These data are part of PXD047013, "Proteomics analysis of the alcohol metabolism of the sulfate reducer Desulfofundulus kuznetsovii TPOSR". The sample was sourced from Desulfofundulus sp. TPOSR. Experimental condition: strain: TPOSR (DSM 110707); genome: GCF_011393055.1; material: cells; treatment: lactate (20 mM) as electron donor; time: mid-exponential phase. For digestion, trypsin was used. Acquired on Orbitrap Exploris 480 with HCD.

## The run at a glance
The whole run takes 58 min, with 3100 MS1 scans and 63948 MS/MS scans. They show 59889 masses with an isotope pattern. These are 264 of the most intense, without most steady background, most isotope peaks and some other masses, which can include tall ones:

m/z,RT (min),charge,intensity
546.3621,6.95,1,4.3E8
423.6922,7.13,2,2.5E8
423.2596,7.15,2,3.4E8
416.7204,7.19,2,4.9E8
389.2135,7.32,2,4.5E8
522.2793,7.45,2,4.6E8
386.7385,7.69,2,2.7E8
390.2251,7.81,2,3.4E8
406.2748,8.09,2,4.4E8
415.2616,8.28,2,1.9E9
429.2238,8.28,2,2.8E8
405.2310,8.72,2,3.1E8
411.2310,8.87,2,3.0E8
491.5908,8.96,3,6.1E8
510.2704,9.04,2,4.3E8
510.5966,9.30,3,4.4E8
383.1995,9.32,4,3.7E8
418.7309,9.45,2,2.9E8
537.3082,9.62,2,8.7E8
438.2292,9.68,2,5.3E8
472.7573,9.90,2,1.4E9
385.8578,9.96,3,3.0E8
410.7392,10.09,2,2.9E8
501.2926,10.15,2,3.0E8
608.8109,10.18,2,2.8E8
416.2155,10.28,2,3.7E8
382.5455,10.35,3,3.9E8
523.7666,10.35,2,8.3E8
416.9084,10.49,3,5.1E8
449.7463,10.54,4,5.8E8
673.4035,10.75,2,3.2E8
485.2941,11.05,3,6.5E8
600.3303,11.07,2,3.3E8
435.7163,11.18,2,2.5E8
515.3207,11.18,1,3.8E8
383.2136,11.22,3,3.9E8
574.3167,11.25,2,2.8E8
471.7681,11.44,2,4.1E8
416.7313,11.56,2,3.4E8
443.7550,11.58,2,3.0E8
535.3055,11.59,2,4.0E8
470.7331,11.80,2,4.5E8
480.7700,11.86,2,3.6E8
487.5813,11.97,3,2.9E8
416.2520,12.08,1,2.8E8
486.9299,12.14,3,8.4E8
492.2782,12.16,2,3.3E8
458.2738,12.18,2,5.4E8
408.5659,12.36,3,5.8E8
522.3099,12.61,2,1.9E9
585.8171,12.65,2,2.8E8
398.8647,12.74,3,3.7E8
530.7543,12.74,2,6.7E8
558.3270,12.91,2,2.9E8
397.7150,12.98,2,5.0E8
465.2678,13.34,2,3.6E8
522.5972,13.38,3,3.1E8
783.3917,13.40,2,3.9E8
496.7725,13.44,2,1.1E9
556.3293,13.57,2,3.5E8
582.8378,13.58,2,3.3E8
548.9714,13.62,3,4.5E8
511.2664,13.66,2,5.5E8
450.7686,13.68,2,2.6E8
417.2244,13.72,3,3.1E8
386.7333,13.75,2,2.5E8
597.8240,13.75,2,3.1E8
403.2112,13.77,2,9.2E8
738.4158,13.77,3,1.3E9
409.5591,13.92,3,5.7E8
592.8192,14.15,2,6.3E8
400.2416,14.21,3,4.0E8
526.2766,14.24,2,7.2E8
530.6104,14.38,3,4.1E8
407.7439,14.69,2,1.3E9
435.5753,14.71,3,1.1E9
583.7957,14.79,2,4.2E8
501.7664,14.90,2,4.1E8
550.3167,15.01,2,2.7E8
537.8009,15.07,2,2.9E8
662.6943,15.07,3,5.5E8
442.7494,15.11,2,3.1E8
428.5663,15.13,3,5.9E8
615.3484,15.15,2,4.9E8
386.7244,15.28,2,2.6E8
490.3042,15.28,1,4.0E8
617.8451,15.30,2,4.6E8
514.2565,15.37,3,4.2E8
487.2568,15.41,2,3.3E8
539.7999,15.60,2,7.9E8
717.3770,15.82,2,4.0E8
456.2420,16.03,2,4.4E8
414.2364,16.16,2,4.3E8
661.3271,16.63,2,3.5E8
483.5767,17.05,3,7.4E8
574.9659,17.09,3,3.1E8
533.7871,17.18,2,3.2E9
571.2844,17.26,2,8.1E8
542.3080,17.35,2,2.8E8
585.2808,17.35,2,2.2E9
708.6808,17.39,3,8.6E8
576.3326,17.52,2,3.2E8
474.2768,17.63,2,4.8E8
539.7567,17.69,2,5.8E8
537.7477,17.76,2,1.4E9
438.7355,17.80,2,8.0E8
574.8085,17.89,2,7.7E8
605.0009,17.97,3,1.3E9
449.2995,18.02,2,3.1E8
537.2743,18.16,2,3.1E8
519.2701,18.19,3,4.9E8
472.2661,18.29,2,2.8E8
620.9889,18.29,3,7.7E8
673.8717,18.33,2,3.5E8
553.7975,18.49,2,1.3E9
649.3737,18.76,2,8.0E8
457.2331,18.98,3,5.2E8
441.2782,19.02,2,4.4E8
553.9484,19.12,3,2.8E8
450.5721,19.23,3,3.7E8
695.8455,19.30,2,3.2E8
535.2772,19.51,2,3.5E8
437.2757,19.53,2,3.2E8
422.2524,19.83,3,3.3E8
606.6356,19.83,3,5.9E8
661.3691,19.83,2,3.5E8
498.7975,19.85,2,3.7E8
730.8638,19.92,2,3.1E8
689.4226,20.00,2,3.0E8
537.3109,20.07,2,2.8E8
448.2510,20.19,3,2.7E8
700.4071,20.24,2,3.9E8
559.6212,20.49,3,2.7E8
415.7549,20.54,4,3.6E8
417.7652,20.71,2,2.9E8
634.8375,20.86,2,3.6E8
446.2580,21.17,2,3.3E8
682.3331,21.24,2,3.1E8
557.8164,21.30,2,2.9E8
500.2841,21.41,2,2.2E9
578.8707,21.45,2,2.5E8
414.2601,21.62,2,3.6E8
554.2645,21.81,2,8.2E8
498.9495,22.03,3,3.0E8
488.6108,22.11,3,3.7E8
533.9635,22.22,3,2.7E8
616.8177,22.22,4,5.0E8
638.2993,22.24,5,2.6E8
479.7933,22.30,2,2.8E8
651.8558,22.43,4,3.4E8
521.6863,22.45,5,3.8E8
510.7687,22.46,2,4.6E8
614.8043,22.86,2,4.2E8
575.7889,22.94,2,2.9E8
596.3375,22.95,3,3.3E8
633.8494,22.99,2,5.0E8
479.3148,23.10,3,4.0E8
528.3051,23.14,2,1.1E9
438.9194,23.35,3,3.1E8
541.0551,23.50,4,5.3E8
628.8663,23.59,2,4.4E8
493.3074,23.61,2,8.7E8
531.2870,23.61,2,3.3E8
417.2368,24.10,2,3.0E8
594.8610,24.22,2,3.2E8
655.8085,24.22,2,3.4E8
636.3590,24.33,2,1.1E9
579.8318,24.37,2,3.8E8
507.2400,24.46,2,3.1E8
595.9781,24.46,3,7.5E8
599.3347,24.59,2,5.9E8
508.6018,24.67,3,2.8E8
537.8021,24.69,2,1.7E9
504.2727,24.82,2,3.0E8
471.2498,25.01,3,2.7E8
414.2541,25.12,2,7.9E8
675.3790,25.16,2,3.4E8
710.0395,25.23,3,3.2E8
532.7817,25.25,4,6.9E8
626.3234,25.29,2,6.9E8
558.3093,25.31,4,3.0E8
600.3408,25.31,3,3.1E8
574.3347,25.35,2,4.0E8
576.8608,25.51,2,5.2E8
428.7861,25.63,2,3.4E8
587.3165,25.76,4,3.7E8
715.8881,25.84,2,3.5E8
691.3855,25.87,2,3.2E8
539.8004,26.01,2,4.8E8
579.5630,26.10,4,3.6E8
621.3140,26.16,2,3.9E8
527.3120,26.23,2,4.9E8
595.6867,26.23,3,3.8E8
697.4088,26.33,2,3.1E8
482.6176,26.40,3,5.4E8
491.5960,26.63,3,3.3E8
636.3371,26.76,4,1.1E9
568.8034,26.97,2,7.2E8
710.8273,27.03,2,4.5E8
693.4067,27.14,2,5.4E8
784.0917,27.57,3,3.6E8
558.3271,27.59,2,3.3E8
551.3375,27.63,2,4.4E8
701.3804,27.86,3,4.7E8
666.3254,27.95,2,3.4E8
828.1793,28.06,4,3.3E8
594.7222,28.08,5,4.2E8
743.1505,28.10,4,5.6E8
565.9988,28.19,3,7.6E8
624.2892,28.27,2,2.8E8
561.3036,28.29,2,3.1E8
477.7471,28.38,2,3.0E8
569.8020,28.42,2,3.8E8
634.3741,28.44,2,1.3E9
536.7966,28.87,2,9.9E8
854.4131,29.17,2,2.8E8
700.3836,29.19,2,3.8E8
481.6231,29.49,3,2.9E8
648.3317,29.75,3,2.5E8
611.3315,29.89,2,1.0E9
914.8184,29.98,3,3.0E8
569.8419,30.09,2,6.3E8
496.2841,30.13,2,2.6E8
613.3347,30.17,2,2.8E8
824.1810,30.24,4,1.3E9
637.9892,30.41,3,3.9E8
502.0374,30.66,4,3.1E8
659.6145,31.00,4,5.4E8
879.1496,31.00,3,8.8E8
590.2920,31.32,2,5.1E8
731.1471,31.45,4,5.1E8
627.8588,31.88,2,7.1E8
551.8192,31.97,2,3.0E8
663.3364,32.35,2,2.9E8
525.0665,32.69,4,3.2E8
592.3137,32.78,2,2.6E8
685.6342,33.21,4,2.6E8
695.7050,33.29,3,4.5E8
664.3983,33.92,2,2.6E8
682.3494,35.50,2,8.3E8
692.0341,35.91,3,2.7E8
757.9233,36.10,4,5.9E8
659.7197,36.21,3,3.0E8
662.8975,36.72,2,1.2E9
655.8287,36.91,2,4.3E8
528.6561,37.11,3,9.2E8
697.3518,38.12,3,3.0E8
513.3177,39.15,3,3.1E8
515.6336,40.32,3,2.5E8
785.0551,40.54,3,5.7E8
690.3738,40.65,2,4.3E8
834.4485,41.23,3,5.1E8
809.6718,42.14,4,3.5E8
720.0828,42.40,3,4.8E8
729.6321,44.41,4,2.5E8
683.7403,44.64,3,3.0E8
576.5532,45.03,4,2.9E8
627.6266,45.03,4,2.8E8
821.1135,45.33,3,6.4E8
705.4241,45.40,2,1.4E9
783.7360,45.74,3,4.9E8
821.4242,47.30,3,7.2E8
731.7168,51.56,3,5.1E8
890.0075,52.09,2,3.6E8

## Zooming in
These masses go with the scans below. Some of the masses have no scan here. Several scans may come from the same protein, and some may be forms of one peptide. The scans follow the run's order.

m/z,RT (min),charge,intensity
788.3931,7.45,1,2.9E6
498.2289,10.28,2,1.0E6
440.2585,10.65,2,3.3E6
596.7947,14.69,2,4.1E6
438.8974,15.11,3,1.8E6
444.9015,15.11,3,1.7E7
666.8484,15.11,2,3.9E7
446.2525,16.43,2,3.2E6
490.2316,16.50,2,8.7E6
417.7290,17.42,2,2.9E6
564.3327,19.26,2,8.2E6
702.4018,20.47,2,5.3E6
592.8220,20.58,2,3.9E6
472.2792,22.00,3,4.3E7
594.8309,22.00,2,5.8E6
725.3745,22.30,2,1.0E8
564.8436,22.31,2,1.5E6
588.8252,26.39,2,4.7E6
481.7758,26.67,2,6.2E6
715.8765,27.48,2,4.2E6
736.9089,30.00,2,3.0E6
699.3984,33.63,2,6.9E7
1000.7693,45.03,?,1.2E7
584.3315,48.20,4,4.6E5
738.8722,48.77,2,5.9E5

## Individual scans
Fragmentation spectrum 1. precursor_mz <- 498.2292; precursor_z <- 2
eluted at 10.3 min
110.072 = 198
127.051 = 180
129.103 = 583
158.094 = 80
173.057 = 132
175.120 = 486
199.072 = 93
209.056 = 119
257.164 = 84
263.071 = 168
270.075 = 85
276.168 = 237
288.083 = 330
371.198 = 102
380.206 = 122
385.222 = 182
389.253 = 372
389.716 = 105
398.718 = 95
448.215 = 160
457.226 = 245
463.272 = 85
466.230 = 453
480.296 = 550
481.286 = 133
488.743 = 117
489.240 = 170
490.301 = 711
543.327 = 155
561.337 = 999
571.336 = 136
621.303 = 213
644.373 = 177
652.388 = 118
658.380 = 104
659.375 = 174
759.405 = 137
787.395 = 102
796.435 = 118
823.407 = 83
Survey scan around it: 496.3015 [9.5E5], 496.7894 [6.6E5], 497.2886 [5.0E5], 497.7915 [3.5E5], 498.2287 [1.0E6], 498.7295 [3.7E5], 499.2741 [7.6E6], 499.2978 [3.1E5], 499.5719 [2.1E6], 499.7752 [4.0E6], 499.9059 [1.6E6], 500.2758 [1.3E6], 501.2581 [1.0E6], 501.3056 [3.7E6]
Match: GDDM[Oxidation]ATLTR - very high, 99%
Source protein: Hydrophobic/amphiphilic exporter-1, HAE1 family (SAMN02745219_02166, A0A1M6I0K6, Desulfofundulus thermosubterraneus)
Explained peaks:
110.072 = 198 none
127.051 = 180 none
129.103 = 583 none
158.094 = 80 y1-17
173.057 = 132 b2
175.120 = 486 y1
199.072 = 93 none
209.056 = 119 none
257.164 = 84 none
263.071 = 168 internal-DM[Oxidation]
270.075 = 85 b3-18
276.168 = 237 y2
288.083 = 330 b3
371.198 = 102 none
380.206 = 122 none
385.222 = 182 none
389.253 = 372 y3
389.716 = 105 none
398.718 = 95 none
448.215 = 160 none
457.226 = 245 none
463.272 = 85 none
466.230 = 453 parent-64(2+)
480.296 = 550 none
481.286 = 133 none
488.743 = 117 none
489.240 = 170 none
490.301 = 711 y4
543.327 = 155 y5-18
561.337 = 999 y5
571.336 = 136 none
621.303 = 213 none
644.373 = 177 y6-64
652.388 = 118 none
658.380 = 104 none
659.375 = 174 none
759.405 = 137 y7-64
787.395 = 102 none
796.435 = 118 none
823.407 = 83 y7

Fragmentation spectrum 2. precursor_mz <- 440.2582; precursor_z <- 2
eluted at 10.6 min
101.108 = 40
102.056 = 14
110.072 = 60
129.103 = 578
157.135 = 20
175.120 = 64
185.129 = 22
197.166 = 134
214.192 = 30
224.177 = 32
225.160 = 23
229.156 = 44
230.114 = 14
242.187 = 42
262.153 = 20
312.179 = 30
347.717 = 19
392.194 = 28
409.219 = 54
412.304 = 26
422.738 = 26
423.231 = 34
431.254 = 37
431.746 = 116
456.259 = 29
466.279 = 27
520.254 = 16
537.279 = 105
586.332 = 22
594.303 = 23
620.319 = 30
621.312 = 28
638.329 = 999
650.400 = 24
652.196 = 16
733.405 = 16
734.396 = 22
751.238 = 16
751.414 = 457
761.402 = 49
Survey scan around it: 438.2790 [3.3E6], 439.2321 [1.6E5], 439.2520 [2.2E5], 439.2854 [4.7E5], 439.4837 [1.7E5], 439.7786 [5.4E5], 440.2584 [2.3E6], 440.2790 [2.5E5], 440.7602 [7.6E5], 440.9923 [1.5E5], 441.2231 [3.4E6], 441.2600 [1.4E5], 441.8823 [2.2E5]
Match: KITQFSR - very high, 99%
Source protein: Hydrophobic/amphiphilic exporter-1, HAE1 family (SAMN02745219_02166, A0A1M6I0K6, Desulfofundulus thermosubterraneus)
Explained peaks:
101.108 = 40 a1
102.056 = 14 none
110.072 = 60 none
129.103 = 578 none
157.135 = 20 none
175.120 = 64 y1
185.129 = 22 none
197.166 = 134 none
214.192 = 30 a2
224.177 = 32 b2-18
225.160 = 23 b2-17
229.156 = 44 none
230.114 = 14 internal-TQ
242.187 = 42 b2
262.153 = 20 y2
312.179 = 30 none
347.717 = 19 none
392.194 = 28 y3-17
409.219 = 54 y3
412.304 = 26 none
422.738 = 26 none
423.231 = 34 none
431.254 = 37 parent-18(2+)
431.746 = 116 parent-17(2+)
456.259 = 29 none
466.279 = 27 none
520.254 = 16 y4-17
537.279 = 105 y4
586.332 = 22 none
594.303 = 23 none
620.319 = 30 y5-18
621.312 = 28 none
638.329 = 999 y5
650.400 = 24 none
652.196 = 16 none
733.405 = 16 y6-18
734.396 = 22 none
751.238 = 16 none
751.414 = 457 y6
761.402 = 49 none

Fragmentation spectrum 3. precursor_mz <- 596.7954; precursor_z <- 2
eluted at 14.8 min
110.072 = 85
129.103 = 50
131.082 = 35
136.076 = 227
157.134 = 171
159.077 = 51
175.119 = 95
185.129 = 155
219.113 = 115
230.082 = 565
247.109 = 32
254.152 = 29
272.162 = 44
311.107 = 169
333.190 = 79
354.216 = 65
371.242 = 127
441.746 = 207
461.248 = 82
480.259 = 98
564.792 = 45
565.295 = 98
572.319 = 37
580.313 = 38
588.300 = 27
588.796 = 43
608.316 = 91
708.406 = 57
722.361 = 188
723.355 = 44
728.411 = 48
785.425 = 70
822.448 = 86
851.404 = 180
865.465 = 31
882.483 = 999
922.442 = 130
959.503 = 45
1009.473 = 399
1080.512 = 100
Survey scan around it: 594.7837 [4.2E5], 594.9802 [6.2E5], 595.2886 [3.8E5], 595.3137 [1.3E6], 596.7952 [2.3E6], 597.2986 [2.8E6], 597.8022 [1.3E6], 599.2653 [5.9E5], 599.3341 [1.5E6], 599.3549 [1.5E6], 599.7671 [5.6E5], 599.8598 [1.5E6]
Match: YM[Oxidation]PGGVNSPVR - very high, 99%
Source protein: Glutamate-1-semialdehyde 2,1-aminomutase (hemL, A0A1M6L7K0, Desulfofundulus thermosubterraneus)
Explained peaks:
110.072 = 85 none
129.103 = 50 none
131.082 = 35 none
136.076 = 227 immonium Y
157.134 = 171 none
159.077 = 51 none
175.119 = 95 y1
185.129 = 155 none
219.113 = 115 none
230.082 = 565 none
247.109 = 32 b2-64
254.152 = 29 none
272.162 = 44 none
311.107 = 169 b2
333.190 = 79 none
354.216 = 65 y3-17
371.242 = 127 y3
441.746 = 207 y9(2+)
461.248 = 82 none
480.259 = 98 none
564.792 = 45 parent-64(2+)
565.295 = 98 none
572.319 = 37 y5
580.313 = 38 none
588.300 = 27 none
588.796 = 43 none
608.316 = 91 none
708.406 = 57 none
722.361 = 188 none
723.355 = 44 none
728.411 = 48 y7
785.425 = 70 y8
822.448 = 86 none
851.404 = 180 none
865.465 = 31 y9-17
882.483 = 999 y9
922.442 = 130 none
959.503 = 45 none
1009.473 = 399 none
1080.512 = 100 none

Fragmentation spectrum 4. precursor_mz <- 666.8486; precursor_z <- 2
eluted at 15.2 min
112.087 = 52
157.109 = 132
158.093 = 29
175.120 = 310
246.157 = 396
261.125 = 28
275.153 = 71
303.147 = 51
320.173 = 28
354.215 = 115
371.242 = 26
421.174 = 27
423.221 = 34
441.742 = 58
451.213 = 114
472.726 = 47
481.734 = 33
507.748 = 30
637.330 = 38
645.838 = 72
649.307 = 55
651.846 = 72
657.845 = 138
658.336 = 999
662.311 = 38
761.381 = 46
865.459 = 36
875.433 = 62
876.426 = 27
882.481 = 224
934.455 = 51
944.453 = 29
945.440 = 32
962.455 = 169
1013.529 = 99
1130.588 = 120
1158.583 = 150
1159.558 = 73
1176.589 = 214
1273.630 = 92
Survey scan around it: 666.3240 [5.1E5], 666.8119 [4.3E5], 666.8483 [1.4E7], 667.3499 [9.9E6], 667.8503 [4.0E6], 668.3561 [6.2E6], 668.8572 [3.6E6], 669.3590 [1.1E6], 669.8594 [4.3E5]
Against scan 3, this peptide measures about 140.11 Da heavier. The peaks in common include that scan's y1, y3, y9 and y9(2+). Moved by the same mass: that scan's b2 to 451.213 (b3 here).
Match: RYMPGGVNSPVR - very high, 99%
Source protein: Glutamate-1-semialdehyde 2,1-aminomutase (hemL, A0A1M6L7K0, Desulfofundulus thermosubterraneus)
Explained peaks:
112.087 = 52 immonium R-17
157.109 = 132 y1-18
158.093 = 29 y1-17
175.120 = 310 y1
246.157 = 396 none
261.125 = 28 none
275.153 = 71 none
303.147 = 51 b2-17
320.173 = 28 b2
354.215 = 115 y3-17
371.242 = 26 y3
421.174 = 27 none
423.221 = 34 a3
441.742 = 58 y9(2+)
451.213 = 114 b3
472.726 = 47 b9-18(2+)
481.734 = 33 b9(2+)
507.748 = 30 none
637.330 = 38 none
645.838 = 72 none
649.307 = 55 none
651.846 = 72 none
657.845 = 138 parent-18(2+)
658.336 = 999 parent-17(2+)
662.311 = 38 b6
761.381 = 46 b7
865.459 = 36 y9-17
875.433 = 62 b8
876.426 = 27 none
882.481 = 224 y9
934.455 = 51 a9
944.453 = 29 b9-18
945.440 = 32 b9-17
962.455 = 169 b9
1013.529 = 99 y10
1130.588 = 120 a11
1158.583 = 150 b11
1159.558 = 73 y11-17
1176.589 = 214 y11
1273.630 = 92 none

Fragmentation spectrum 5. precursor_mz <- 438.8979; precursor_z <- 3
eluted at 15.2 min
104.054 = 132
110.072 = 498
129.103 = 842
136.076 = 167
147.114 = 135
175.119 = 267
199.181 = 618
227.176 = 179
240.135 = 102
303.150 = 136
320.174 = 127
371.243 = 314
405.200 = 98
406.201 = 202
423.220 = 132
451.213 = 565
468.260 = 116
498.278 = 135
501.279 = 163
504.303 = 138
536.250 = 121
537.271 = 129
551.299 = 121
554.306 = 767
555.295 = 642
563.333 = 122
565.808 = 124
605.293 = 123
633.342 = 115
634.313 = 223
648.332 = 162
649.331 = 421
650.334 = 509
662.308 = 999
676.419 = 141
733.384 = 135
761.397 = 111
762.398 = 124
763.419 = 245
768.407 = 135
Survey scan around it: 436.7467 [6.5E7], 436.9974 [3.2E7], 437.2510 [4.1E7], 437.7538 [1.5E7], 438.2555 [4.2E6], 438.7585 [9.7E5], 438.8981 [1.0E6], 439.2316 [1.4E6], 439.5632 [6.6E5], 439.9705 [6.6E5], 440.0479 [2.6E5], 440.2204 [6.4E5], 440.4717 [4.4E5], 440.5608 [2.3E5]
Against scan 4, the neutral mass is about 18.01 Da lighter. Recurring here: that scan's b2, b3, b6, y1 and y3.
Match: RYMPGGVNS[Dehydrated]PVR - high, 85%
Source protein: Glutamate-1-semialdehyde 2,1-aminomutase (hemL, A0A1M6L7K0, Desulfofundulus thermosubterraneus)
Explained peaks:
104.054 = 132 immonium M
110.072 = 498 none
129.103 = 842 none
136.076 = 167 immonium Y
147.114 = 135 none
175.119 = 267 y1
199.181 = 618 none
227.176 = 179 none
240.135 = 102 none
303.150 = 136 b5(2+)
320.174 = 127 b2
371.243 = 314 y3
405.200 = 98 none
406.201 = 202 none
423.220 = 132 a3
451.213 = 565 b3
468.260 = 116 none
498.278 = 135 none
501.279 = 163 none
504.303 = 138 none
536.250 = 121 none
537.271 = 129 y5-17
551.299 = 121 none
554.306 = 767 y5
555.295 = 642 none
563.333 = 122 none
565.808 = 124 none
605.293 = 123 b5
633.342 = 115 none
634.313 = 223 a6
648.332 = 162 none
649.331 = 421 none
650.334 = 509 none
662.308 = 999 b6
676.419 = 141 none
733.384 = 135 none
761.397 = 111 none
762.398 = 124 none
763.419 = 245 none
768.407 = 135 none

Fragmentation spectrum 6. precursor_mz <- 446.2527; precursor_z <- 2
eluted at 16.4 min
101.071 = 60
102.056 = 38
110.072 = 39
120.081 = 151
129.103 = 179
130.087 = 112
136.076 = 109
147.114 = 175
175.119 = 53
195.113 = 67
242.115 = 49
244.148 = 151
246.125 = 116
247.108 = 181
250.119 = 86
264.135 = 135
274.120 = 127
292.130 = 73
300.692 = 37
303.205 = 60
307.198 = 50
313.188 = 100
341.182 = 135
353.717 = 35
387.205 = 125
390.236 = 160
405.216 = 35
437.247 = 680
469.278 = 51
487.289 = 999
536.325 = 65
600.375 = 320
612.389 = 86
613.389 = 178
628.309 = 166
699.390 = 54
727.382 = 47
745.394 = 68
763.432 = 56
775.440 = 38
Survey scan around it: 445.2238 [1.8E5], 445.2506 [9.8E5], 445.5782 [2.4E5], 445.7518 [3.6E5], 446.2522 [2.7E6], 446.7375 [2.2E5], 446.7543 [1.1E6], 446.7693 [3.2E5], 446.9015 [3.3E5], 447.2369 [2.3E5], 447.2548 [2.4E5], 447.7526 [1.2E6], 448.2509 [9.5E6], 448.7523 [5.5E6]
Match: QYLPSGVK - very high, 99%
Source protein: Hydrophobic/amphiphilic exporter-1, HAE1 family (SAMN02745219_02166, A0A1M6I0K6, Desulfofundulus thermosubterraneus)
Explained peaks:
101.071 = 60 a1
102.056 = 38 none
110.072 = 39 none
120.081 = 151 none
129.103 = 179 y1-18
130.087 = 112 y1-17
136.076 = 109 immonium Y
147.114 = 175 y1
175.119 = 53 none
195.113 = 67 none
242.115 = 49 internal-PSG
244.148 = 151 y5(2+)
246.125 = 116 none
247.108 = 181 none
250.119 = 86 none
264.135 = 135 a2
274.120 = 127 b2-18
292.130 = 73 b2
300.692 = 37 y6(2+)
303.205 = 60 y3
307.198 = 50 none
313.188 = 100 none
341.182 = 135 internal-PSGV
353.717 = 35 none
387.205 = 125 b3-18
390.236 = 160 y4
405.216 = 35 b3
437.247 = 680 parent-18(2+)
469.278 = 51 y5-18
487.289 = 999 y5
536.325 = 65 none
600.375 = 320 y6
612.389 = 86 none
613.389 = 178 none
628.309 = 166 b6-18
699.390 = 54 none
727.382 = 47 b7-18
745.394 = 68 b7
763.432 = 56 y7
775.440 = 38 none

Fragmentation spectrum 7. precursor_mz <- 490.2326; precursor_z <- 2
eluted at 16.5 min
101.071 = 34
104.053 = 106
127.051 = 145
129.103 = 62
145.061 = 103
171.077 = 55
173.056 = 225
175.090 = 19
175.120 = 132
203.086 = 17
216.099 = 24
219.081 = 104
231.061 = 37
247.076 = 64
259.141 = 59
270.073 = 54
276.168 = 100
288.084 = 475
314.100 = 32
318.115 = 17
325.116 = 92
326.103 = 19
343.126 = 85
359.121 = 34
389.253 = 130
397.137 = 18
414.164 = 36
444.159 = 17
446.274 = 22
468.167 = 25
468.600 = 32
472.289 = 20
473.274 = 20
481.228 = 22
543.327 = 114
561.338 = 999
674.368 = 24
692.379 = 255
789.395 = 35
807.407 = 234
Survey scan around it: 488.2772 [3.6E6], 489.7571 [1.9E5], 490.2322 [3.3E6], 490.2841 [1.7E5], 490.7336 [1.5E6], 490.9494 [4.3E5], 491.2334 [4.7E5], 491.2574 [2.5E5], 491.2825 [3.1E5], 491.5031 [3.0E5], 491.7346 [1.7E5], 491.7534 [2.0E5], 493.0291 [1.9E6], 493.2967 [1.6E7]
Compared with scan 1, the neutral mass is about 15.99 Da lighter. Shared peaks include that scan's b2, b3, y1, y2, y3 and y5. Moved by the same mass: that scan's y7 to 807.407.
Match: GDDMATLTR - very high, 99%
Source protein: Hydrophobic/amphiphilic exporter-1, HAE1 family (SAMN02745219_02166, A0A1M6I0K6, Desulfofundulus thermosubterraneus)
Explained peaks:
101.071 = 34 none
104.053 = 106 immonium M
127.051 = 145 none
129.103 = 62 none
145.061 = 103 a2
171.077 = 55 none
173.056 = 225 b2
175.090 = 19 internal-MA-28
175.120 = 132 y1
203.086 = 17 internal-MA
216.099 = 24 none
219.081 = 104 internal-DM-28
231.061 = 37 internal-DD
247.076 = 64 internal-DM
259.141 = 59 y2-17
270.073 = 54 b3-18
276.168 = 100 y2
288.084 = 475 b3
314.100 = 32 none
318.115 = 17 internal-DMA
325.116 = 92 none
326.103 = 19 none
343.126 = 85 none
359.121 = 34 none
389.253 = 130 y3
397.137 = 18 none
414.164 = 36 none
444.159 = 17 none
446.274 = 22 none
468.167 = 25 none
468.600 = 32 none
472.289 = 20 y4-18
473.274 = 20 y4-17
481.228 = 22 parent-18(2+)
543.327 = 114 y5-18
561.338 = 999 y5
674.368 = 24 y6-18
692.379 = 255 y6
789.395 = 35 y7-18
807.407 = 234 y7

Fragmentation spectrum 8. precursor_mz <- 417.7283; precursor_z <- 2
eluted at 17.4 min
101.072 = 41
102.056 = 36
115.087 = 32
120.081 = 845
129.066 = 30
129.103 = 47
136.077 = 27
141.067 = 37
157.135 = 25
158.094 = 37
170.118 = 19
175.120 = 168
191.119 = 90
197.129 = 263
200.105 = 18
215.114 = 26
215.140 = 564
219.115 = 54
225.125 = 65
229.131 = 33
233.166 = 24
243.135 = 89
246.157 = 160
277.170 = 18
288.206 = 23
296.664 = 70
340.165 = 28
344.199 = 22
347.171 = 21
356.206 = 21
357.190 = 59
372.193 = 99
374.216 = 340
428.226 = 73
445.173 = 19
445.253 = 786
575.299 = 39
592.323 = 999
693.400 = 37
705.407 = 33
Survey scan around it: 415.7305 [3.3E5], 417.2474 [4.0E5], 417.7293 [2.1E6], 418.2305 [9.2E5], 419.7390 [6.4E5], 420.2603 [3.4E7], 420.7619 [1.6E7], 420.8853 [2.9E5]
Match: ELFAQAR - very high, 99%
Source protein: Glutamate-1-semialdehyde 2,1-aminomutase (hemL, A0A1M6L7K0, Desulfofundulus thermosubterraneus)
Explained peaks:
101.072 = 41 immonium Q
102.056 = 36 a1
115.087 = 32 none
120.081 = 845 immonium F
129.066 = 30 none
129.103 = 47 none
136.077 = 27 none
141.067 = 37 none
157.135 = 25 none
158.094 = 37 y1-17
170.118 = 19 none
175.120 = 168 y1
191.119 = 90 internal-FA-28
197.129 = 263 none
200.105 = 18 internal-AQ
215.114 = 26 none
215.140 = 564 a2
219.115 = 54 internal-FA
225.125 = 65 b2-18
229.131 = 33 y2-17
233.166 = 24 none
243.135 = 89 b2
246.157 = 160 y2
277.170 = 18 none
288.206 = 23 none
296.664 = 70 y5(2+)
340.165 = 28 none
344.199 = 22 none
347.171 = 21 internal-FAQ
356.206 = 21 y3-18
357.190 = 59 y3-17
372.193 = 99 b3-18
374.216 = 340 y3
428.226 = 73 y4-17
445.173 = 19 none
445.253 = 786 y4
575.299 = 39 y5-17
592.323 = 999 y5
693.400 = 37 none
705.407 = 33 y6

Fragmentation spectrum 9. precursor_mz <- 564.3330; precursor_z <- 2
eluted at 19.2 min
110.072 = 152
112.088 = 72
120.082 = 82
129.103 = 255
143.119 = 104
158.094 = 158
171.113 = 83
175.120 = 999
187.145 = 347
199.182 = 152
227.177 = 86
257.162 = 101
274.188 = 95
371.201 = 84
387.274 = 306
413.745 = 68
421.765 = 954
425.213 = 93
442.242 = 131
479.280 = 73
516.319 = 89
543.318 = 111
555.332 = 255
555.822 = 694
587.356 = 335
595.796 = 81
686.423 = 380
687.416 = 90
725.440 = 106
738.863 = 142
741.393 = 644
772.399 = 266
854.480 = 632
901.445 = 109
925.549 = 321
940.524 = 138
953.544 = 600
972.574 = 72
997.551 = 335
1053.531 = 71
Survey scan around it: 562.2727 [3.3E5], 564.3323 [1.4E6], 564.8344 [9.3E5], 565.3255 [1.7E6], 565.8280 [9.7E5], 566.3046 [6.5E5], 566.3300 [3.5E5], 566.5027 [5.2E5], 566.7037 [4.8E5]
Match: LGDRVAELVR - very high, 99%
Source protein: Hydrophobic/amphiphilic exporter-1, HAE1 family (SAMN02745219_02166, A0A1M6I0K6, Desulfofundulus thermosubterraneus)
Explained peaks:
110.072 = 152 none
112.088 = 72 immonium R-17
120.082 = 82 none
129.103 = 255 none
143.119 = 104 a2
158.094 = 158 y1-17
171.113 = 83 b2
175.120 = 999 y1
187.145 = 347 none
199.182 = 152 none
227.177 = 86 none
257.162 = 101 y2-17
274.188 = 95 y2
371.201 = 84 b7(2+)
387.274 = 306 y3
413.745 = 68 none
421.765 = 954 y7(2+)
425.213 = 93 b4-17
442.242 = 131 b4
479.280 = 73 y8(2+)
516.319 = 89 y4
543.318 = 111 none
555.332 = 255 parent-18(2+)
555.822 = 694 parent-17(2+)
587.356 = 335 y5
595.796 = 81 none
686.423 = 380 y6
687.416 = 90 none
725.440 = 106 none
738.863 = 142 none
741.393 = 644 b7
772.399 = 266 none
854.480 = 632 b8
901.445 = 109 none
925.549 = 321 a9
940.524 = 138 y8-17
953.544 = 600 b9
972.574 = 72 none
997.551 = 335 y9-17
1053.531 = 71 none

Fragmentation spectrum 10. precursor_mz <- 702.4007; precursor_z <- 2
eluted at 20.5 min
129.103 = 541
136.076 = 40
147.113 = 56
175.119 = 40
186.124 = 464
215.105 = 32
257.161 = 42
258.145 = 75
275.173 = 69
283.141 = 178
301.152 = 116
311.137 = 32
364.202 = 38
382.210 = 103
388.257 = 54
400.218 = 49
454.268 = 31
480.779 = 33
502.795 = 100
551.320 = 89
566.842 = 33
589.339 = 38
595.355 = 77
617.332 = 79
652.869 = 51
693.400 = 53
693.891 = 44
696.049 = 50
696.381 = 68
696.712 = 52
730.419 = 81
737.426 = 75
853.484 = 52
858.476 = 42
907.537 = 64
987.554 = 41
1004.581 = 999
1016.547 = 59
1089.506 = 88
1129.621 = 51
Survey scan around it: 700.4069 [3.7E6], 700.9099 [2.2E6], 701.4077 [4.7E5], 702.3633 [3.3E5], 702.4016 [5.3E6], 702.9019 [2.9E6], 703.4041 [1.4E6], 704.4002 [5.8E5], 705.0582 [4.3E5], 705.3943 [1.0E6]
Match: VDGKPGLSVYIQK - very high, 99%
Source protein: Hydrophobic/amphiphilic exporter-1, HAE1 family (SAMN02745219_02166, A0A1M6I0K6, Desulfofundulus thermosubterraneus)
Explained peaks:
129.103 = 541 y1-18
136.076 = 40 immonium Y
147.113 = 56 y1
175.119 = 40 none
186.124 = 464 internal-GK
215.105 = 32 b2
257.161 = 42 y2-18
258.145 = 75 y2-17
275.173 = 69 y2
283.141 = 178 none
301.152 = 116 internal-DGK
311.137 = 32 none
364.202 = 38 none
382.210 = 103 b4-18
388.257 = 54 y3
400.218 = 49 b4
454.268 = 31 y8(2+)
480.779 = 33 none
502.795 = 100 y9(2+)
551.320 = 89 y4
566.842 = 33 y10(2+)
589.339 = 38 none
595.355 = 77 y11(2+)
617.332 = 79 internal-PGLSVY
652.869 = 51 y12(2+)
693.400 = 53 parent-18(2+)
693.891 = 44 parent-17(2+)
696.049 = 50 none
696.381 = 68 none
696.712 = 52 none
730.419 = 81 none
737.426 = 75 y6
853.484 = 52 b9
858.476 = 42 none
907.537 = 64 y8
987.554 = 41 y9-17
1004.581 = 999 y9
1016.547 = 59 b10
1089.506 = 88 none
1129.621 = 51 b11

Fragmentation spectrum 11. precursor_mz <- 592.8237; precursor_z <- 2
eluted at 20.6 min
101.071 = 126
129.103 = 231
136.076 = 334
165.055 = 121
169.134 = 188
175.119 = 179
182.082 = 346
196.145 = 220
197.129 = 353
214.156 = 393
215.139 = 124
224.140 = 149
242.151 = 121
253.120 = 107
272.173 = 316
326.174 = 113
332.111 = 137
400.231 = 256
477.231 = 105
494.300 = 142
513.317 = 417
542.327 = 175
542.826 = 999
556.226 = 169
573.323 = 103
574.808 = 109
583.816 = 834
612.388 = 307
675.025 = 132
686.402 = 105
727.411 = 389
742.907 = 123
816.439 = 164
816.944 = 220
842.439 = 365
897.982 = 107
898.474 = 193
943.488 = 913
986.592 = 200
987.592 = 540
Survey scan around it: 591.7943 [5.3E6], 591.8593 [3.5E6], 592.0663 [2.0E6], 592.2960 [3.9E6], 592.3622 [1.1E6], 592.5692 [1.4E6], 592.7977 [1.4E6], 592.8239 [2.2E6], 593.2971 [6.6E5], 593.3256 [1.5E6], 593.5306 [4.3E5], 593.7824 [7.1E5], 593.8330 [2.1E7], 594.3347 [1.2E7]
Match: QLTDDVIQPR - high, 90%
Source protein: Hydrophobic/amphiphilic exporter-1, HAE1 family (SAMN02745219_02166, A0A1M6I0K6, Desulfofundulus thermosubterraneus)
Explained peaks:
101.071 = 126 a1
129.103 = 231 none
136.076 = 334 none
165.055 = 121 none
169.134 = 188 none
175.119 = 179 y1
182.082 = 346 none
196.145 = 220 none
197.129 = 353 internal-LT-18
214.156 = 393 a2
215.139 = 124 internal-LT
224.140 = 149 b2-18
242.151 = 121 b2
253.120 = 107 none
272.173 = 316 y2
326.174 = 113 b3-17
332.111 = 137 internal-TDD
400.231 = 256 y3
477.231 = 105 none
494.300 = 142 none
513.317 = 417 y4
542.327 = 175 none
542.826 = 999 none
556.226 = 169 b5-17
573.323 = 103 none
574.808 = 109 none
583.816 = 834 parent-18(2+)
612.388 = 307 y5
675.025 = 132 none
686.402 = 105 none
727.411 = 389 y6
742.907 = 123 none
816.439 = 164 none
816.944 = 220 none
842.439 = 365 y7
897.982 = 107 none
898.474 = 193 none
943.488 = 913 y8
986.592 = 200 none
987.592 = 540 none

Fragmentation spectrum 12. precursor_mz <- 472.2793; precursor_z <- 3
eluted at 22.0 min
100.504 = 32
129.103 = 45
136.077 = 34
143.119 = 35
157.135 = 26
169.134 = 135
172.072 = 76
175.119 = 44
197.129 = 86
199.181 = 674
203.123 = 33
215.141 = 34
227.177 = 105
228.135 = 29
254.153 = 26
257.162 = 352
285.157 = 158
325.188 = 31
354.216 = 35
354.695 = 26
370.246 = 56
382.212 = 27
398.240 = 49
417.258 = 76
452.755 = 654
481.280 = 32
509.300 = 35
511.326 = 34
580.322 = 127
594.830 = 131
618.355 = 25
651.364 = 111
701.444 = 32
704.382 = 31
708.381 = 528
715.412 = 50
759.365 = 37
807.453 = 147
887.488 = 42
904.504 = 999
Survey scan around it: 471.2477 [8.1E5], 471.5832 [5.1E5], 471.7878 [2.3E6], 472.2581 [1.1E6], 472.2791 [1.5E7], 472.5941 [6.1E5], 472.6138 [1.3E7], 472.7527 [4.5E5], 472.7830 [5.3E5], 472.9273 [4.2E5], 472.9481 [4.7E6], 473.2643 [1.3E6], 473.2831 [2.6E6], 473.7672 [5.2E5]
Match: IIGGGLPVGAYGGKR - very high, 99%
Source protein: Glutamate-1-semialdehyde 2,1-aminomutase (hemL, A0A1M6L7K0, Desulfofundulus thermosubterraneus)
Explained peaks:
100.504 = 32 none
129.103 = 45 none
136.077 = 34 immonium Y
143.119 = 35 none
157.135 = 26 none
169.134 = 135 internal-PV-28
172.072 = 76 internal-GGG
175.119 = 44 y1
197.129 = 86 internal-PV
199.181 = 674 a2
203.123 = 33 none
215.141 = 34 none
227.177 = 105 b2
228.135 = 29 internal-IGG
254.153 = 26 internal-PVG
257.162 = 352 none
285.157 = 158 internal-IGGG
325.188 = 31 internal-GGLP
354.216 = 35 none
354.695 = 26 y7(2+)
370.246 = 56 a5
382.212 = 27 none
398.240 = 49 b5
417.258 = 76 y4
452.755 = 654 y9(2+)
481.280 = 32 none
509.300 = 35 y10(2+)
511.326 = 34 b6
580.322 = 127 y5
594.830 = 131 y13(2+)
618.355 = 25 none
651.364 = 111 y6
701.444 = 32 none
704.382 = 31 none
708.381 = 528 y7
715.412 = 50 none
759.365 = 37 none
807.453 = 147 y8
887.488 = 42 none
904.504 = 999 y9

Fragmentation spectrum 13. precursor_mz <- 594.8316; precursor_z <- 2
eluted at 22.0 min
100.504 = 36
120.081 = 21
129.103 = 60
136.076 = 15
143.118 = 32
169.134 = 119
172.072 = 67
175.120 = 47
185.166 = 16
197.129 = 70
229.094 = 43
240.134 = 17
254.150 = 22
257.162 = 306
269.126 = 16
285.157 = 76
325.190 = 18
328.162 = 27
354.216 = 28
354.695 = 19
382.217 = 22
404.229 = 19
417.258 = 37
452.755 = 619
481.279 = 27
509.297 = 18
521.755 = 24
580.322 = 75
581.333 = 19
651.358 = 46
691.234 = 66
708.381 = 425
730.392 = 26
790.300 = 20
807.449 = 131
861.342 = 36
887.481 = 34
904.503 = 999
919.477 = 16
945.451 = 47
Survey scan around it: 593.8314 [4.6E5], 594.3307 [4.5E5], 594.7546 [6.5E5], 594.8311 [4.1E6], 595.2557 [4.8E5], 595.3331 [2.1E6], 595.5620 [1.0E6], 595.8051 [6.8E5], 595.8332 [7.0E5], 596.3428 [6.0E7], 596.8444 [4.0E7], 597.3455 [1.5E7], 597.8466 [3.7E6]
Against scan 12, the neutral mass is about 226.17 Da lighter. The two peak together, so the shorter may have broken off the longer in the ion source. The peaks in common include scan 12's y5, y6, y7, y7(2+), y8, y9, y9(2+) and y10(2+). Shifted by that mass: scan 12's b5 to 172.072 (b3 here), b6 to 285.157 (b4 here).
Match: GGGLPVGAYGGKR - very high, 99%
Source protein: Glutamate-1-semialdehyde 2,1-aminomutase (hemL, A0A1M6L7K0, Desulfofundulus thermosubterraneus)
Explained peaks:
100.504 = 36 none
120.081 = 21 none
129.103 = 60 none
136.076 = 15 immonium Y
143.118 = 32 none
169.134 = 119 internal-PV-28
172.072 = 67 b3
175.120 = 47 y1
185.166 = 16 none
197.129 = 70 internal-PV
229.094 = 43 none
240.134 = 17 none
254.150 = 22 internal-PVG
257.162 = 306 a4
269.126 = 16 none
285.157 = 76 b4
325.190 = 18 internal-GGLP
328.162 = 27 none
354.216 = 28 none
354.695 = 19 y7(2+)
382.217 = 22 none
404.229 = 19 y8(2+)
417.258 = 37 y4
452.755 = 619 y9(2+)
481.279 = 27 b6
509.297 = 18 y10(2+)
521.755 = 24 none
580.322 = 75 y5
581.333 = 19 none
651.358 = 46 y6
691.234 = 66 none
708.381 = 425 y7
730.392 = 26 none
790.300 = 20 none
807.449 = 131 y8
861.342 = 36 none
887.481 = 34 y9-17
904.503 = 999 y9
919.477 = 16 none
945.451 = 47 none

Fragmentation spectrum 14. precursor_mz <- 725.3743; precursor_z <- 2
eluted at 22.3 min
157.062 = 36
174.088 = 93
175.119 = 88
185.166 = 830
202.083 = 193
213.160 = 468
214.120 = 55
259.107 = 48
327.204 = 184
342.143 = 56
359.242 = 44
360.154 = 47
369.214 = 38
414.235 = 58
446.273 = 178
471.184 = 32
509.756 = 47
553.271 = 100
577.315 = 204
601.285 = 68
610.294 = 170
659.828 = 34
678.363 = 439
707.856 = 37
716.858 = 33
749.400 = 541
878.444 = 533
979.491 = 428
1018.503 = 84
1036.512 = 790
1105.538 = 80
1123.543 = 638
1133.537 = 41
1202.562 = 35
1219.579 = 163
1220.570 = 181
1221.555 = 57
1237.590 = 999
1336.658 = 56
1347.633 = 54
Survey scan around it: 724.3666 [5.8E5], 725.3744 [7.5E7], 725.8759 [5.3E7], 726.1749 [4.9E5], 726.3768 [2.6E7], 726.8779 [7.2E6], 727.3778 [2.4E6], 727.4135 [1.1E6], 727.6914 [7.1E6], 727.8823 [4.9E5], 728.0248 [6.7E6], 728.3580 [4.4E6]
Match: LVNSGTEATMSALR - very high, 99%
Source protein: Glutamate-1-semialdehyde 2,1-aminomutase (hemL, A0A1M6L7K0, Desulfofundulus thermosubterraneus)
Explained peaks:
157.062 = 36 none
174.088 = 93 internal-NS-28
175.119 = 88 y1
185.166 = 830 a2
202.083 = 193 internal-NS
213.160 = 468 b2
214.120 = 55 internal-VN
259.107 = 48 internal-NSG
327.204 = 184 b3
342.143 = 56 none
359.242 = 44 y3
360.154 = 47 internal-NSGT
369.214 = 38 none
414.235 = 58 b4
446.273 = 178 y4
471.184 = 32 none
509.756 = 47 y10-18(2+)
553.271 = 100 y11-18(2+)
577.315 = 204 y5
601.285 = 68 none
610.294 = 170 y12-18(2+)
659.828 = 34 y13-18(2+)
678.363 = 439 y6
707.856 = 37 none
716.858 = 33 parent-17(2+)
749.400 = 541 y7
878.444 = 533 y8
979.491 = 428 y9
1018.503 = 84 y10-18
1036.512 = 790 y10
1105.538 = 80 y11-18
1123.543 = 638 y11
1133.537 = 41 none
1202.562 = 35 none
1219.579 = 163 y12-18
1220.570 = 181 y12-17
1221.555 = 57 none
1237.590 = 999 y12
1336.658 = 56 y13
1347.633 = 54 none

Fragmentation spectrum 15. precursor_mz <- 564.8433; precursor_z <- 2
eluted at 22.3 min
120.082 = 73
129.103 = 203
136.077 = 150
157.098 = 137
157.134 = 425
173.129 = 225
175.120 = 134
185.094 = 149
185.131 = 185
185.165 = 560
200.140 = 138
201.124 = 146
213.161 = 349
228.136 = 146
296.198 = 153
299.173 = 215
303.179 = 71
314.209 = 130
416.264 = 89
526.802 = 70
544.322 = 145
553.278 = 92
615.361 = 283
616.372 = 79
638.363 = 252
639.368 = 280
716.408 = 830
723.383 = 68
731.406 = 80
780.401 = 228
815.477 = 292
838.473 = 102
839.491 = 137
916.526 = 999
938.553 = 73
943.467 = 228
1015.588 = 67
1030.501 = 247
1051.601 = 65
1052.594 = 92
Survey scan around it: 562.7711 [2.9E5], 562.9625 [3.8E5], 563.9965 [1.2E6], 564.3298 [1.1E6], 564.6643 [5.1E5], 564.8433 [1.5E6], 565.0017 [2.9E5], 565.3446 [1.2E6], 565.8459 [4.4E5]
Match: LVTVTAQLAGR - very high, 99%
Source protein: Hydrophobic/amphiphilic exporter-1, HAE1 family (SAMN02745219_02166, A0A1M6I0K6, Desulfofundulus thermosubterraneus)
Explained peaks:
120.082 = 73 none
129.103 = 203 none
136.077 = 150 none
157.098 = 137 none
157.134 = 425 internal-LA-28
173.129 = 225 internal-VT-28
175.120 = 134 y1
185.094 = 149 none
185.131 = 185 internal-LA
185.165 = 560 a2
200.140 = 138 none
201.124 = 146 internal-VT
213.161 = 349 b2
228.136 = 146 none
296.198 = 153 b3-18
299.173 = 215 none
303.179 = 71 y3
314.209 = 130 b3
416.264 = 89 y4
526.802 = 70 none
544.322 = 145 y5
553.278 = 92 none
615.361 = 283 y6
616.372 = 79 none
638.363 = 252 none
639.368 = 280 none
716.408 = 830 y7
723.383 = 68 none
731.406 = 80 none
780.401 = 228 none
815.477 = 292 y8
838.473 = 102 none
839.491 = 137 none
916.526 = 999 y9
938.553 = 73 none
943.467 = 228 none
1015.588 = 67 y10
1030.501 = 247 none
1051.601 = 65 none
1052.594 = 92 none

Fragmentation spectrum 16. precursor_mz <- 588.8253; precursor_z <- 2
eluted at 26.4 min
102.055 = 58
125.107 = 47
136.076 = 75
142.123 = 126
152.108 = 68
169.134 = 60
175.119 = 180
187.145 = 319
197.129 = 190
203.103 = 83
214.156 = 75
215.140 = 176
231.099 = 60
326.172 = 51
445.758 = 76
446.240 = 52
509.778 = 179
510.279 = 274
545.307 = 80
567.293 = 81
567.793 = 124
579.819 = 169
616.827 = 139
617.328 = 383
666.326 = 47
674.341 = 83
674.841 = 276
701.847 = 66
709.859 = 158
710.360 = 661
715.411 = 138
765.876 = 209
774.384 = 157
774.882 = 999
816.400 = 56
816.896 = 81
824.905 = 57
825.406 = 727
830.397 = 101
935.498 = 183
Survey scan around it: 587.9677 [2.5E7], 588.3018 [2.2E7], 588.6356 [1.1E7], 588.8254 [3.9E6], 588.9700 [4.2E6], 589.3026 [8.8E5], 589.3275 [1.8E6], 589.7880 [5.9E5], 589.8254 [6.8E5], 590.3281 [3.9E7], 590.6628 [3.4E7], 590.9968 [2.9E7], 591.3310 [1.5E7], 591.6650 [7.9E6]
Match: QLGYGLVEAAR - high, 90%
Source protein: Hydrophobic/amphiphilic exporter-1, HAE1 family (SAMN02745219_02166, A0A1M6I0K6, Desulfofundulus thermosubterraneus)
Explained peaks:
102.055 = 58 immonium E
125.107 = 47 none
136.076 = 75 immonium Y
142.123 = 126 none
152.108 = 68 none
169.134 = 60 none
175.119 = 180 y1
187.145 = 319 none
197.129 = 190 none
203.103 = 83 none
214.156 = 75 a2
215.140 = 176 none
231.099 = 60 none
326.172 = 51 none
445.758 = 76 none
446.240 = 52 y4
509.778 = 179 none
510.279 = 274 none
545.307 = 80 y5
567.293 = 81 none
567.793 = 124 none
579.819 = 169 parent-18(2+)
616.827 = 139 none
617.328 = 383 none
666.326 = 47 none
674.341 = 83 none
674.841 = 276 none
701.847 = 66 none
709.859 = 158 none
710.360 = 661 none
715.411 = 138 y7
765.876 = 209 none
774.384 = 157 none
774.882 = 999 none
816.400 = 56 none
816.896 = 81 none
824.905 = 57 none
825.406 = 727 none
830.397 = 101 none
935.498 = 183 y9

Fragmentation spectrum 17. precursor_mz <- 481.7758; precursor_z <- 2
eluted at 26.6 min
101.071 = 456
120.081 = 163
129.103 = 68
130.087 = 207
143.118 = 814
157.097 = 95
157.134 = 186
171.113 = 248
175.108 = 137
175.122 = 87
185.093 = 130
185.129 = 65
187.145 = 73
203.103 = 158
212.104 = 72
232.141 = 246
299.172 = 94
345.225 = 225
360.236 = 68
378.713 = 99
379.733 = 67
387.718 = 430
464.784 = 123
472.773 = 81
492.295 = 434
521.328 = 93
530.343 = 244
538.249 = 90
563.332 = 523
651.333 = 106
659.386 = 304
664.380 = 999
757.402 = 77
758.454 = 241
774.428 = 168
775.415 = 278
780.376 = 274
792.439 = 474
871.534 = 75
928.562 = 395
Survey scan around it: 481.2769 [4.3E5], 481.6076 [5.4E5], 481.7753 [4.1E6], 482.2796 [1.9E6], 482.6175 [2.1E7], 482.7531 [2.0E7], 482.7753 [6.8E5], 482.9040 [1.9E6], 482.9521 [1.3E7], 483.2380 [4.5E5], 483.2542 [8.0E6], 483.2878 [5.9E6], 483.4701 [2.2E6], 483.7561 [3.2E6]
Match: GLQTAFLGR - very high, 99%
Source protein: Bifunctional ligase/repressor BirA (birA, A0A1M6JX15, Desulfofundulus thermosubterraneus)
Explained peaks:
101.071 = 456 immonium Q
120.081 = 163 immonium F
129.103 = 68 none
130.087 = 207 none
143.118 = 814 a2
157.097 = 95 none
157.134 = 186 none
171.113 = 248 b2
175.108 = 137 none
175.122 = 87 y1
185.093 = 130 none
185.129 = 65 none
187.145 = 73 none
203.103 = 158 none
212.104 = 72 none
232.141 = 246 y2
299.172 = 94 b3
345.225 = 225 y3
360.236 = 68 none
378.713 = 99 none
379.733 = 67 none
387.718 = 430 y7-18(2+)
464.784 = 123 none
472.773 = 81 parent-18(2+)
492.295 = 434 y4
521.328 = 93 none
530.343 = 244 none
538.249 = 90 none
563.332 = 523 y5
651.333 = 106 none
659.386 = 304 none
664.380 = 999 y6
757.402 = 77 none
758.454 = 241 none
774.428 = 168 y7-18
775.415 = 278 y7-17
780.376 = 274 none
792.439 = 474 y7
871.534 = 75 none
928.562 = 395 none
Another precursor seems to contribute: TTTTIGLVEGLGKR, charge 3, m/z 482.62; its peaks: b2 203.103, y3 360.236, y5 530.343, y6 659.386, y7 758.454, y8 871.534, y9 928.562

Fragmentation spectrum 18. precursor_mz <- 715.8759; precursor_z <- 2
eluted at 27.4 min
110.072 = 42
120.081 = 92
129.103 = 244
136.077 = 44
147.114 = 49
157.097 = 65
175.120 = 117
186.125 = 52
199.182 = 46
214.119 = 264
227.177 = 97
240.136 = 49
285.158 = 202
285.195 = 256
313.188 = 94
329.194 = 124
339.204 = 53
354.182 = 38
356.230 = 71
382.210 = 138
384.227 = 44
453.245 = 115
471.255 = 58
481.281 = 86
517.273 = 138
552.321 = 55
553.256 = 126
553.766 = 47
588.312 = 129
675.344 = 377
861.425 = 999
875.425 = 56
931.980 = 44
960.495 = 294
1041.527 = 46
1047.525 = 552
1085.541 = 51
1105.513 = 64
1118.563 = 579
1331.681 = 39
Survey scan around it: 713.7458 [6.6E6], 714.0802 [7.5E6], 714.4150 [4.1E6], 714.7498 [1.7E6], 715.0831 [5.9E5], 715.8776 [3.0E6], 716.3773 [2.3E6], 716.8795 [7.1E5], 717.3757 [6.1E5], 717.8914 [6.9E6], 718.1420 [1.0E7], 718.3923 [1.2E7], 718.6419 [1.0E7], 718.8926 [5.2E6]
Match: VGGVASVWSAGGVER - very high, 99%
Source protein: Hydrophobic/amphiphilic exporter-1, HAE1 family (SAMN02745219_02166, A0A1M6I0K6, Desulfofundulus thermosubterraneus)
Explained peaks:
110.072 = 42 none
120.081 = 92 none
129.103 = 244 a2
136.077 = 44 none
147.114 = 49 none
157.097 = 65 b2
175.120 = 117 y1
186.125 = 52 a3
199.182 = 46 none
214.119 = 264 b3
227.177 = 97 none
240.136 = 49 none
285.158 = 202 internal-GGVA
285.195 = 256 a4
313.188 = 94 b4
329.194 = 124 none
339.204 = 53 none
354.182 = 38 none
356.230 = 71 a5
382.210 = 138 none
384.227 = 44 b5
453.245 = 115 b6-18
471.255 = 58 b6
481.281 = 86 none
517.273 = 138 y5
552.321 = 55 b7-18
553.256 = 126 none
553.766 = 47 none
588.312 = 129 y6
675.344 = 377 y7
861.425 = 999 y8
875.425 = 56 none
931.980 = 44 none
960.495 = 294 y9
1041.527 = 46 none
1047.525 = 552 y10
1085.541 = 51 none
1105.513 = 64 none
1118.563 = 579 y11
1331.681 = 39 y14

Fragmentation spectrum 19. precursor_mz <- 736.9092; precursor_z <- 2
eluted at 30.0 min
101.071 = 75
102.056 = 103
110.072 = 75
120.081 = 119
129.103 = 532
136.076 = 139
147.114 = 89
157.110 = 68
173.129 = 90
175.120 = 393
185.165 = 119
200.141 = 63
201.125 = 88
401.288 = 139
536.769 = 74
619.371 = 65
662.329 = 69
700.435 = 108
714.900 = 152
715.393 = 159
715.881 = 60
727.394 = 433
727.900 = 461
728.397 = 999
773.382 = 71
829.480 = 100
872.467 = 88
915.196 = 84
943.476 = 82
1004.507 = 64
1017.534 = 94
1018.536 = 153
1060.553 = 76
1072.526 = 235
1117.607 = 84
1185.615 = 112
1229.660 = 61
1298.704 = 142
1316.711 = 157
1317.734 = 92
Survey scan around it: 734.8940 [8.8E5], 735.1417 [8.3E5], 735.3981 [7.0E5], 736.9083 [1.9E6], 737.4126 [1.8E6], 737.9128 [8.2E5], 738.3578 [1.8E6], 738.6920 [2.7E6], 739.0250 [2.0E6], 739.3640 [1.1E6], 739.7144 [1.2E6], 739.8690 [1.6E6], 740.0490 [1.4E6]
Match: none found

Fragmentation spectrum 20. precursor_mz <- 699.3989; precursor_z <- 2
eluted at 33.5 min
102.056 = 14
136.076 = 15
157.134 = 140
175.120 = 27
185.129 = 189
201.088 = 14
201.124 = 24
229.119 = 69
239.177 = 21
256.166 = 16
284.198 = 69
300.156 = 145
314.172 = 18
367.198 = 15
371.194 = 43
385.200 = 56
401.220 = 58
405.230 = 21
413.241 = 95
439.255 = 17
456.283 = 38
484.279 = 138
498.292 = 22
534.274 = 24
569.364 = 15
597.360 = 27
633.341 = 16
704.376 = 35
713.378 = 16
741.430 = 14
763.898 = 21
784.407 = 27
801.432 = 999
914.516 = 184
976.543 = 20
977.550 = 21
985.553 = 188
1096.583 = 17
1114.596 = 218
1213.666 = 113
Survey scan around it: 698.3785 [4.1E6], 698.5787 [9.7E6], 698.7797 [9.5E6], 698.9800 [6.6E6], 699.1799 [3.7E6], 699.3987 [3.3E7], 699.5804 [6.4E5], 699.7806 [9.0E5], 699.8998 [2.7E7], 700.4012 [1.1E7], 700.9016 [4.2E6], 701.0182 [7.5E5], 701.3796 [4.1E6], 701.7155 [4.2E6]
Match: AIVEALPAVEMVR - very high, 99%
Source protein: Glutamate-1-semialdehyde 2,1-aminomutase (hemL, A0A1M6L7K0, Desulfofundulus thermosubterraneus)
Explained peaks:
102.056 = 14 immonium E
136.076 = 15 none
157.134 = 140 a2
175.120 = 27 y1
185.129 = 189 b2
201.088 = 14 internal-EA
201.124 = 24 internal-VE-28
229.119 = 69 internal-VE
239.177 = 21 none
256.166 = 16 none
284.198 = 69 b3
300.156 = 145 internal-VEA
314.172 = 18 internal-EAL
367.198 = 15 none
371.194 = 43 none
385.200 = 56 none
401.220 = 58 y7(2+)
405.230 = 21 y3
413.241 = 95 b4
439.255 = 17 none
456.283 = 38 a5
484.279 = 138 b5
498.292 = 22 none
534.274 = 24 y4
569.364 = 15 a6
597.360 = 27 b6
633.341 = 16 y5
704.376 = 35 y6
713.378 = 16 none
741.430 = 14 none
763.898 = 21 none
784.407 = 27 y7-17
801.432 = 999 y7
914.516 = 184 y8
976.543 = 20 none
977.550 = 21 none
985.553 = 188 y9
1096.583 = 17 y10-18
1114.596 = 218 y10
1213.666 = 113 y11

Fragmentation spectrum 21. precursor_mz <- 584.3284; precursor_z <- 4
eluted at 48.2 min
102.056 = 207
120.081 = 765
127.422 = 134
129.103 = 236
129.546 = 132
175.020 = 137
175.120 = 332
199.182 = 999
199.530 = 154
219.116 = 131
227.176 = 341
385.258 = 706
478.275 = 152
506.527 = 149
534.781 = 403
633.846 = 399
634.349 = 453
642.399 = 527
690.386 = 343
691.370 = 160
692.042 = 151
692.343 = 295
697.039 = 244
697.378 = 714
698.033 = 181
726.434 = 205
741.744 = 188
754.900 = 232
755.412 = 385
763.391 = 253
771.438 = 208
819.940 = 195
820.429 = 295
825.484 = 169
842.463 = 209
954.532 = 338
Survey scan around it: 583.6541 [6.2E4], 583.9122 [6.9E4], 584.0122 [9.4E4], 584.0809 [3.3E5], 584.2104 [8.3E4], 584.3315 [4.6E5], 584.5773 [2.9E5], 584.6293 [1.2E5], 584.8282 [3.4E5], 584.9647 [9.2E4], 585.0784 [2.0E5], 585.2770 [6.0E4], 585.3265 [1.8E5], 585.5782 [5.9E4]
Match: unidentified

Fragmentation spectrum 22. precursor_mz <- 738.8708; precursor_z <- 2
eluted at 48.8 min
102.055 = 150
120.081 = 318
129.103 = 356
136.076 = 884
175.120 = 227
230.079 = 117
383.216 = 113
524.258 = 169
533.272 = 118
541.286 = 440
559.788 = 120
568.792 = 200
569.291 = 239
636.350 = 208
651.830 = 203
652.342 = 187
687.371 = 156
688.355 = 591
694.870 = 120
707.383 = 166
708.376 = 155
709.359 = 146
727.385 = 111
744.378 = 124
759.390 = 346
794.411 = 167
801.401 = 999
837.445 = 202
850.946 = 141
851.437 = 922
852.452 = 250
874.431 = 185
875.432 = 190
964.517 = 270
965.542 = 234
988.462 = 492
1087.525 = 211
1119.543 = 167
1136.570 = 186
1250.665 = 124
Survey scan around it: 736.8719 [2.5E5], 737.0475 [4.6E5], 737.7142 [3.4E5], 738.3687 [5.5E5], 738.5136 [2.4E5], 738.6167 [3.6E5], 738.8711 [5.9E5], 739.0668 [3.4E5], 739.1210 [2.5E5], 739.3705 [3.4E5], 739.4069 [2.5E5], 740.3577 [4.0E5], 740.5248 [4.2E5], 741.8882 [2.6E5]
Match: unassigned

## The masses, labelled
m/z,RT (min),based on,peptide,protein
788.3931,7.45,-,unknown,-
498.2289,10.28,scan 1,GDDM[Oxidation]ATLTR,"Hydrophobic/amphiphilic exporter-1, HAE1 family (A0A1M6I0K6)"
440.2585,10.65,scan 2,KITQFSR,"Hydrophobic/amphiphilic exporter-1, HAE1 family (A0A1M6I0K6)"
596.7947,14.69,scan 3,YM[Oxidation]PGGVNSPVR,hemL
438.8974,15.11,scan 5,RYMPGGVNS[Dehydrated]PVR,hemL
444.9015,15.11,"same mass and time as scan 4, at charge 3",RYMPGGVNSPVR,hemL
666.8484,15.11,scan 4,RYMPGGVNSPVR,hemL
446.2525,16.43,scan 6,QYLPSGVK,"Hydrophobic/amphiphilic exporter-1, HAE1 family (A0A1M6I0K6)"
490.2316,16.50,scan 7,GDDMATLTR,"Hydrophobic/amphiphilic exporter-1, HAE1 family (A0A1M6I0K6)"
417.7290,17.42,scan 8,ELFAQAR,hemL
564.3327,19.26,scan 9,LGDRVAELVR,"Hydrophobic/amphiphilic exporter-1, HAE1 family (A0A1M6I0K6)"
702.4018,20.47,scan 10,VDGKPGLSVYIQK,"Hydrophobic/amphiphilic exporter-1, HAE1 family (A0A1M6I0K6)"
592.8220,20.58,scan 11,QLTDDVIQPR,"Hydrophobic/amphiphilic exporter-1, HAE1 family (A0A1M6I0K6)"
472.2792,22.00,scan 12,IIGGGLPVGAYGGKR,hemL
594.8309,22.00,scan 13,GGGLPVGAYGGKR,hemL
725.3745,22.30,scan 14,LVNSGTEATMSALR,hemL
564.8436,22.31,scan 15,LVTVTAQLAGR,"Hydrophobic/amphiphilic exporter-1, HAE1 family (A0A1M6I0K6)"
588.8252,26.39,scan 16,QLGYGLVEAAR,"Hydrophobic/amphiphilic exporter-1, HAE1 family (A0A1M6I0K6)"
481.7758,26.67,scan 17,GLQTAFLGR,birA
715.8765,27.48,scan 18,VGGVASVWSAGGVER,"Hydrophobic/amphiphilic exporter-1, HAE1 family (A0A1M6I0K6)"
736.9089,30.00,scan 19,unknown,-
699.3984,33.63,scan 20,AIVEALPAVEMVR,hemL
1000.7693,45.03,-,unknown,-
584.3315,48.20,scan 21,unknown,-
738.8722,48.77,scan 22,unknown,-

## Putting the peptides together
- Scans 1, 2, 6, 7, 9, 10, 11, 15, 16 and 18: 9 peptides of Hydrophobic/amphiphilic exporter-1, HAE1 family (SAMN02745219_02166, A0A1M6I0K6, Desulfofundulus thermosubterraneus). These scans cover residues 117-124, 153-162, 166-180, 265-284, 411-421, 690-708 and 824-834 of its 1054 residues.
- Scans 3, 4, 5, 8, 12, 13, 14 and 20: 7 peptides of Glutamate-1-semialdehyde 2,1-aminomutase (hemL, A0A1M6L7K0, Desulfofundulus thermosubterraneus). These scans cover residues 8-26, 100-126 and 268-282 of its 430 residues.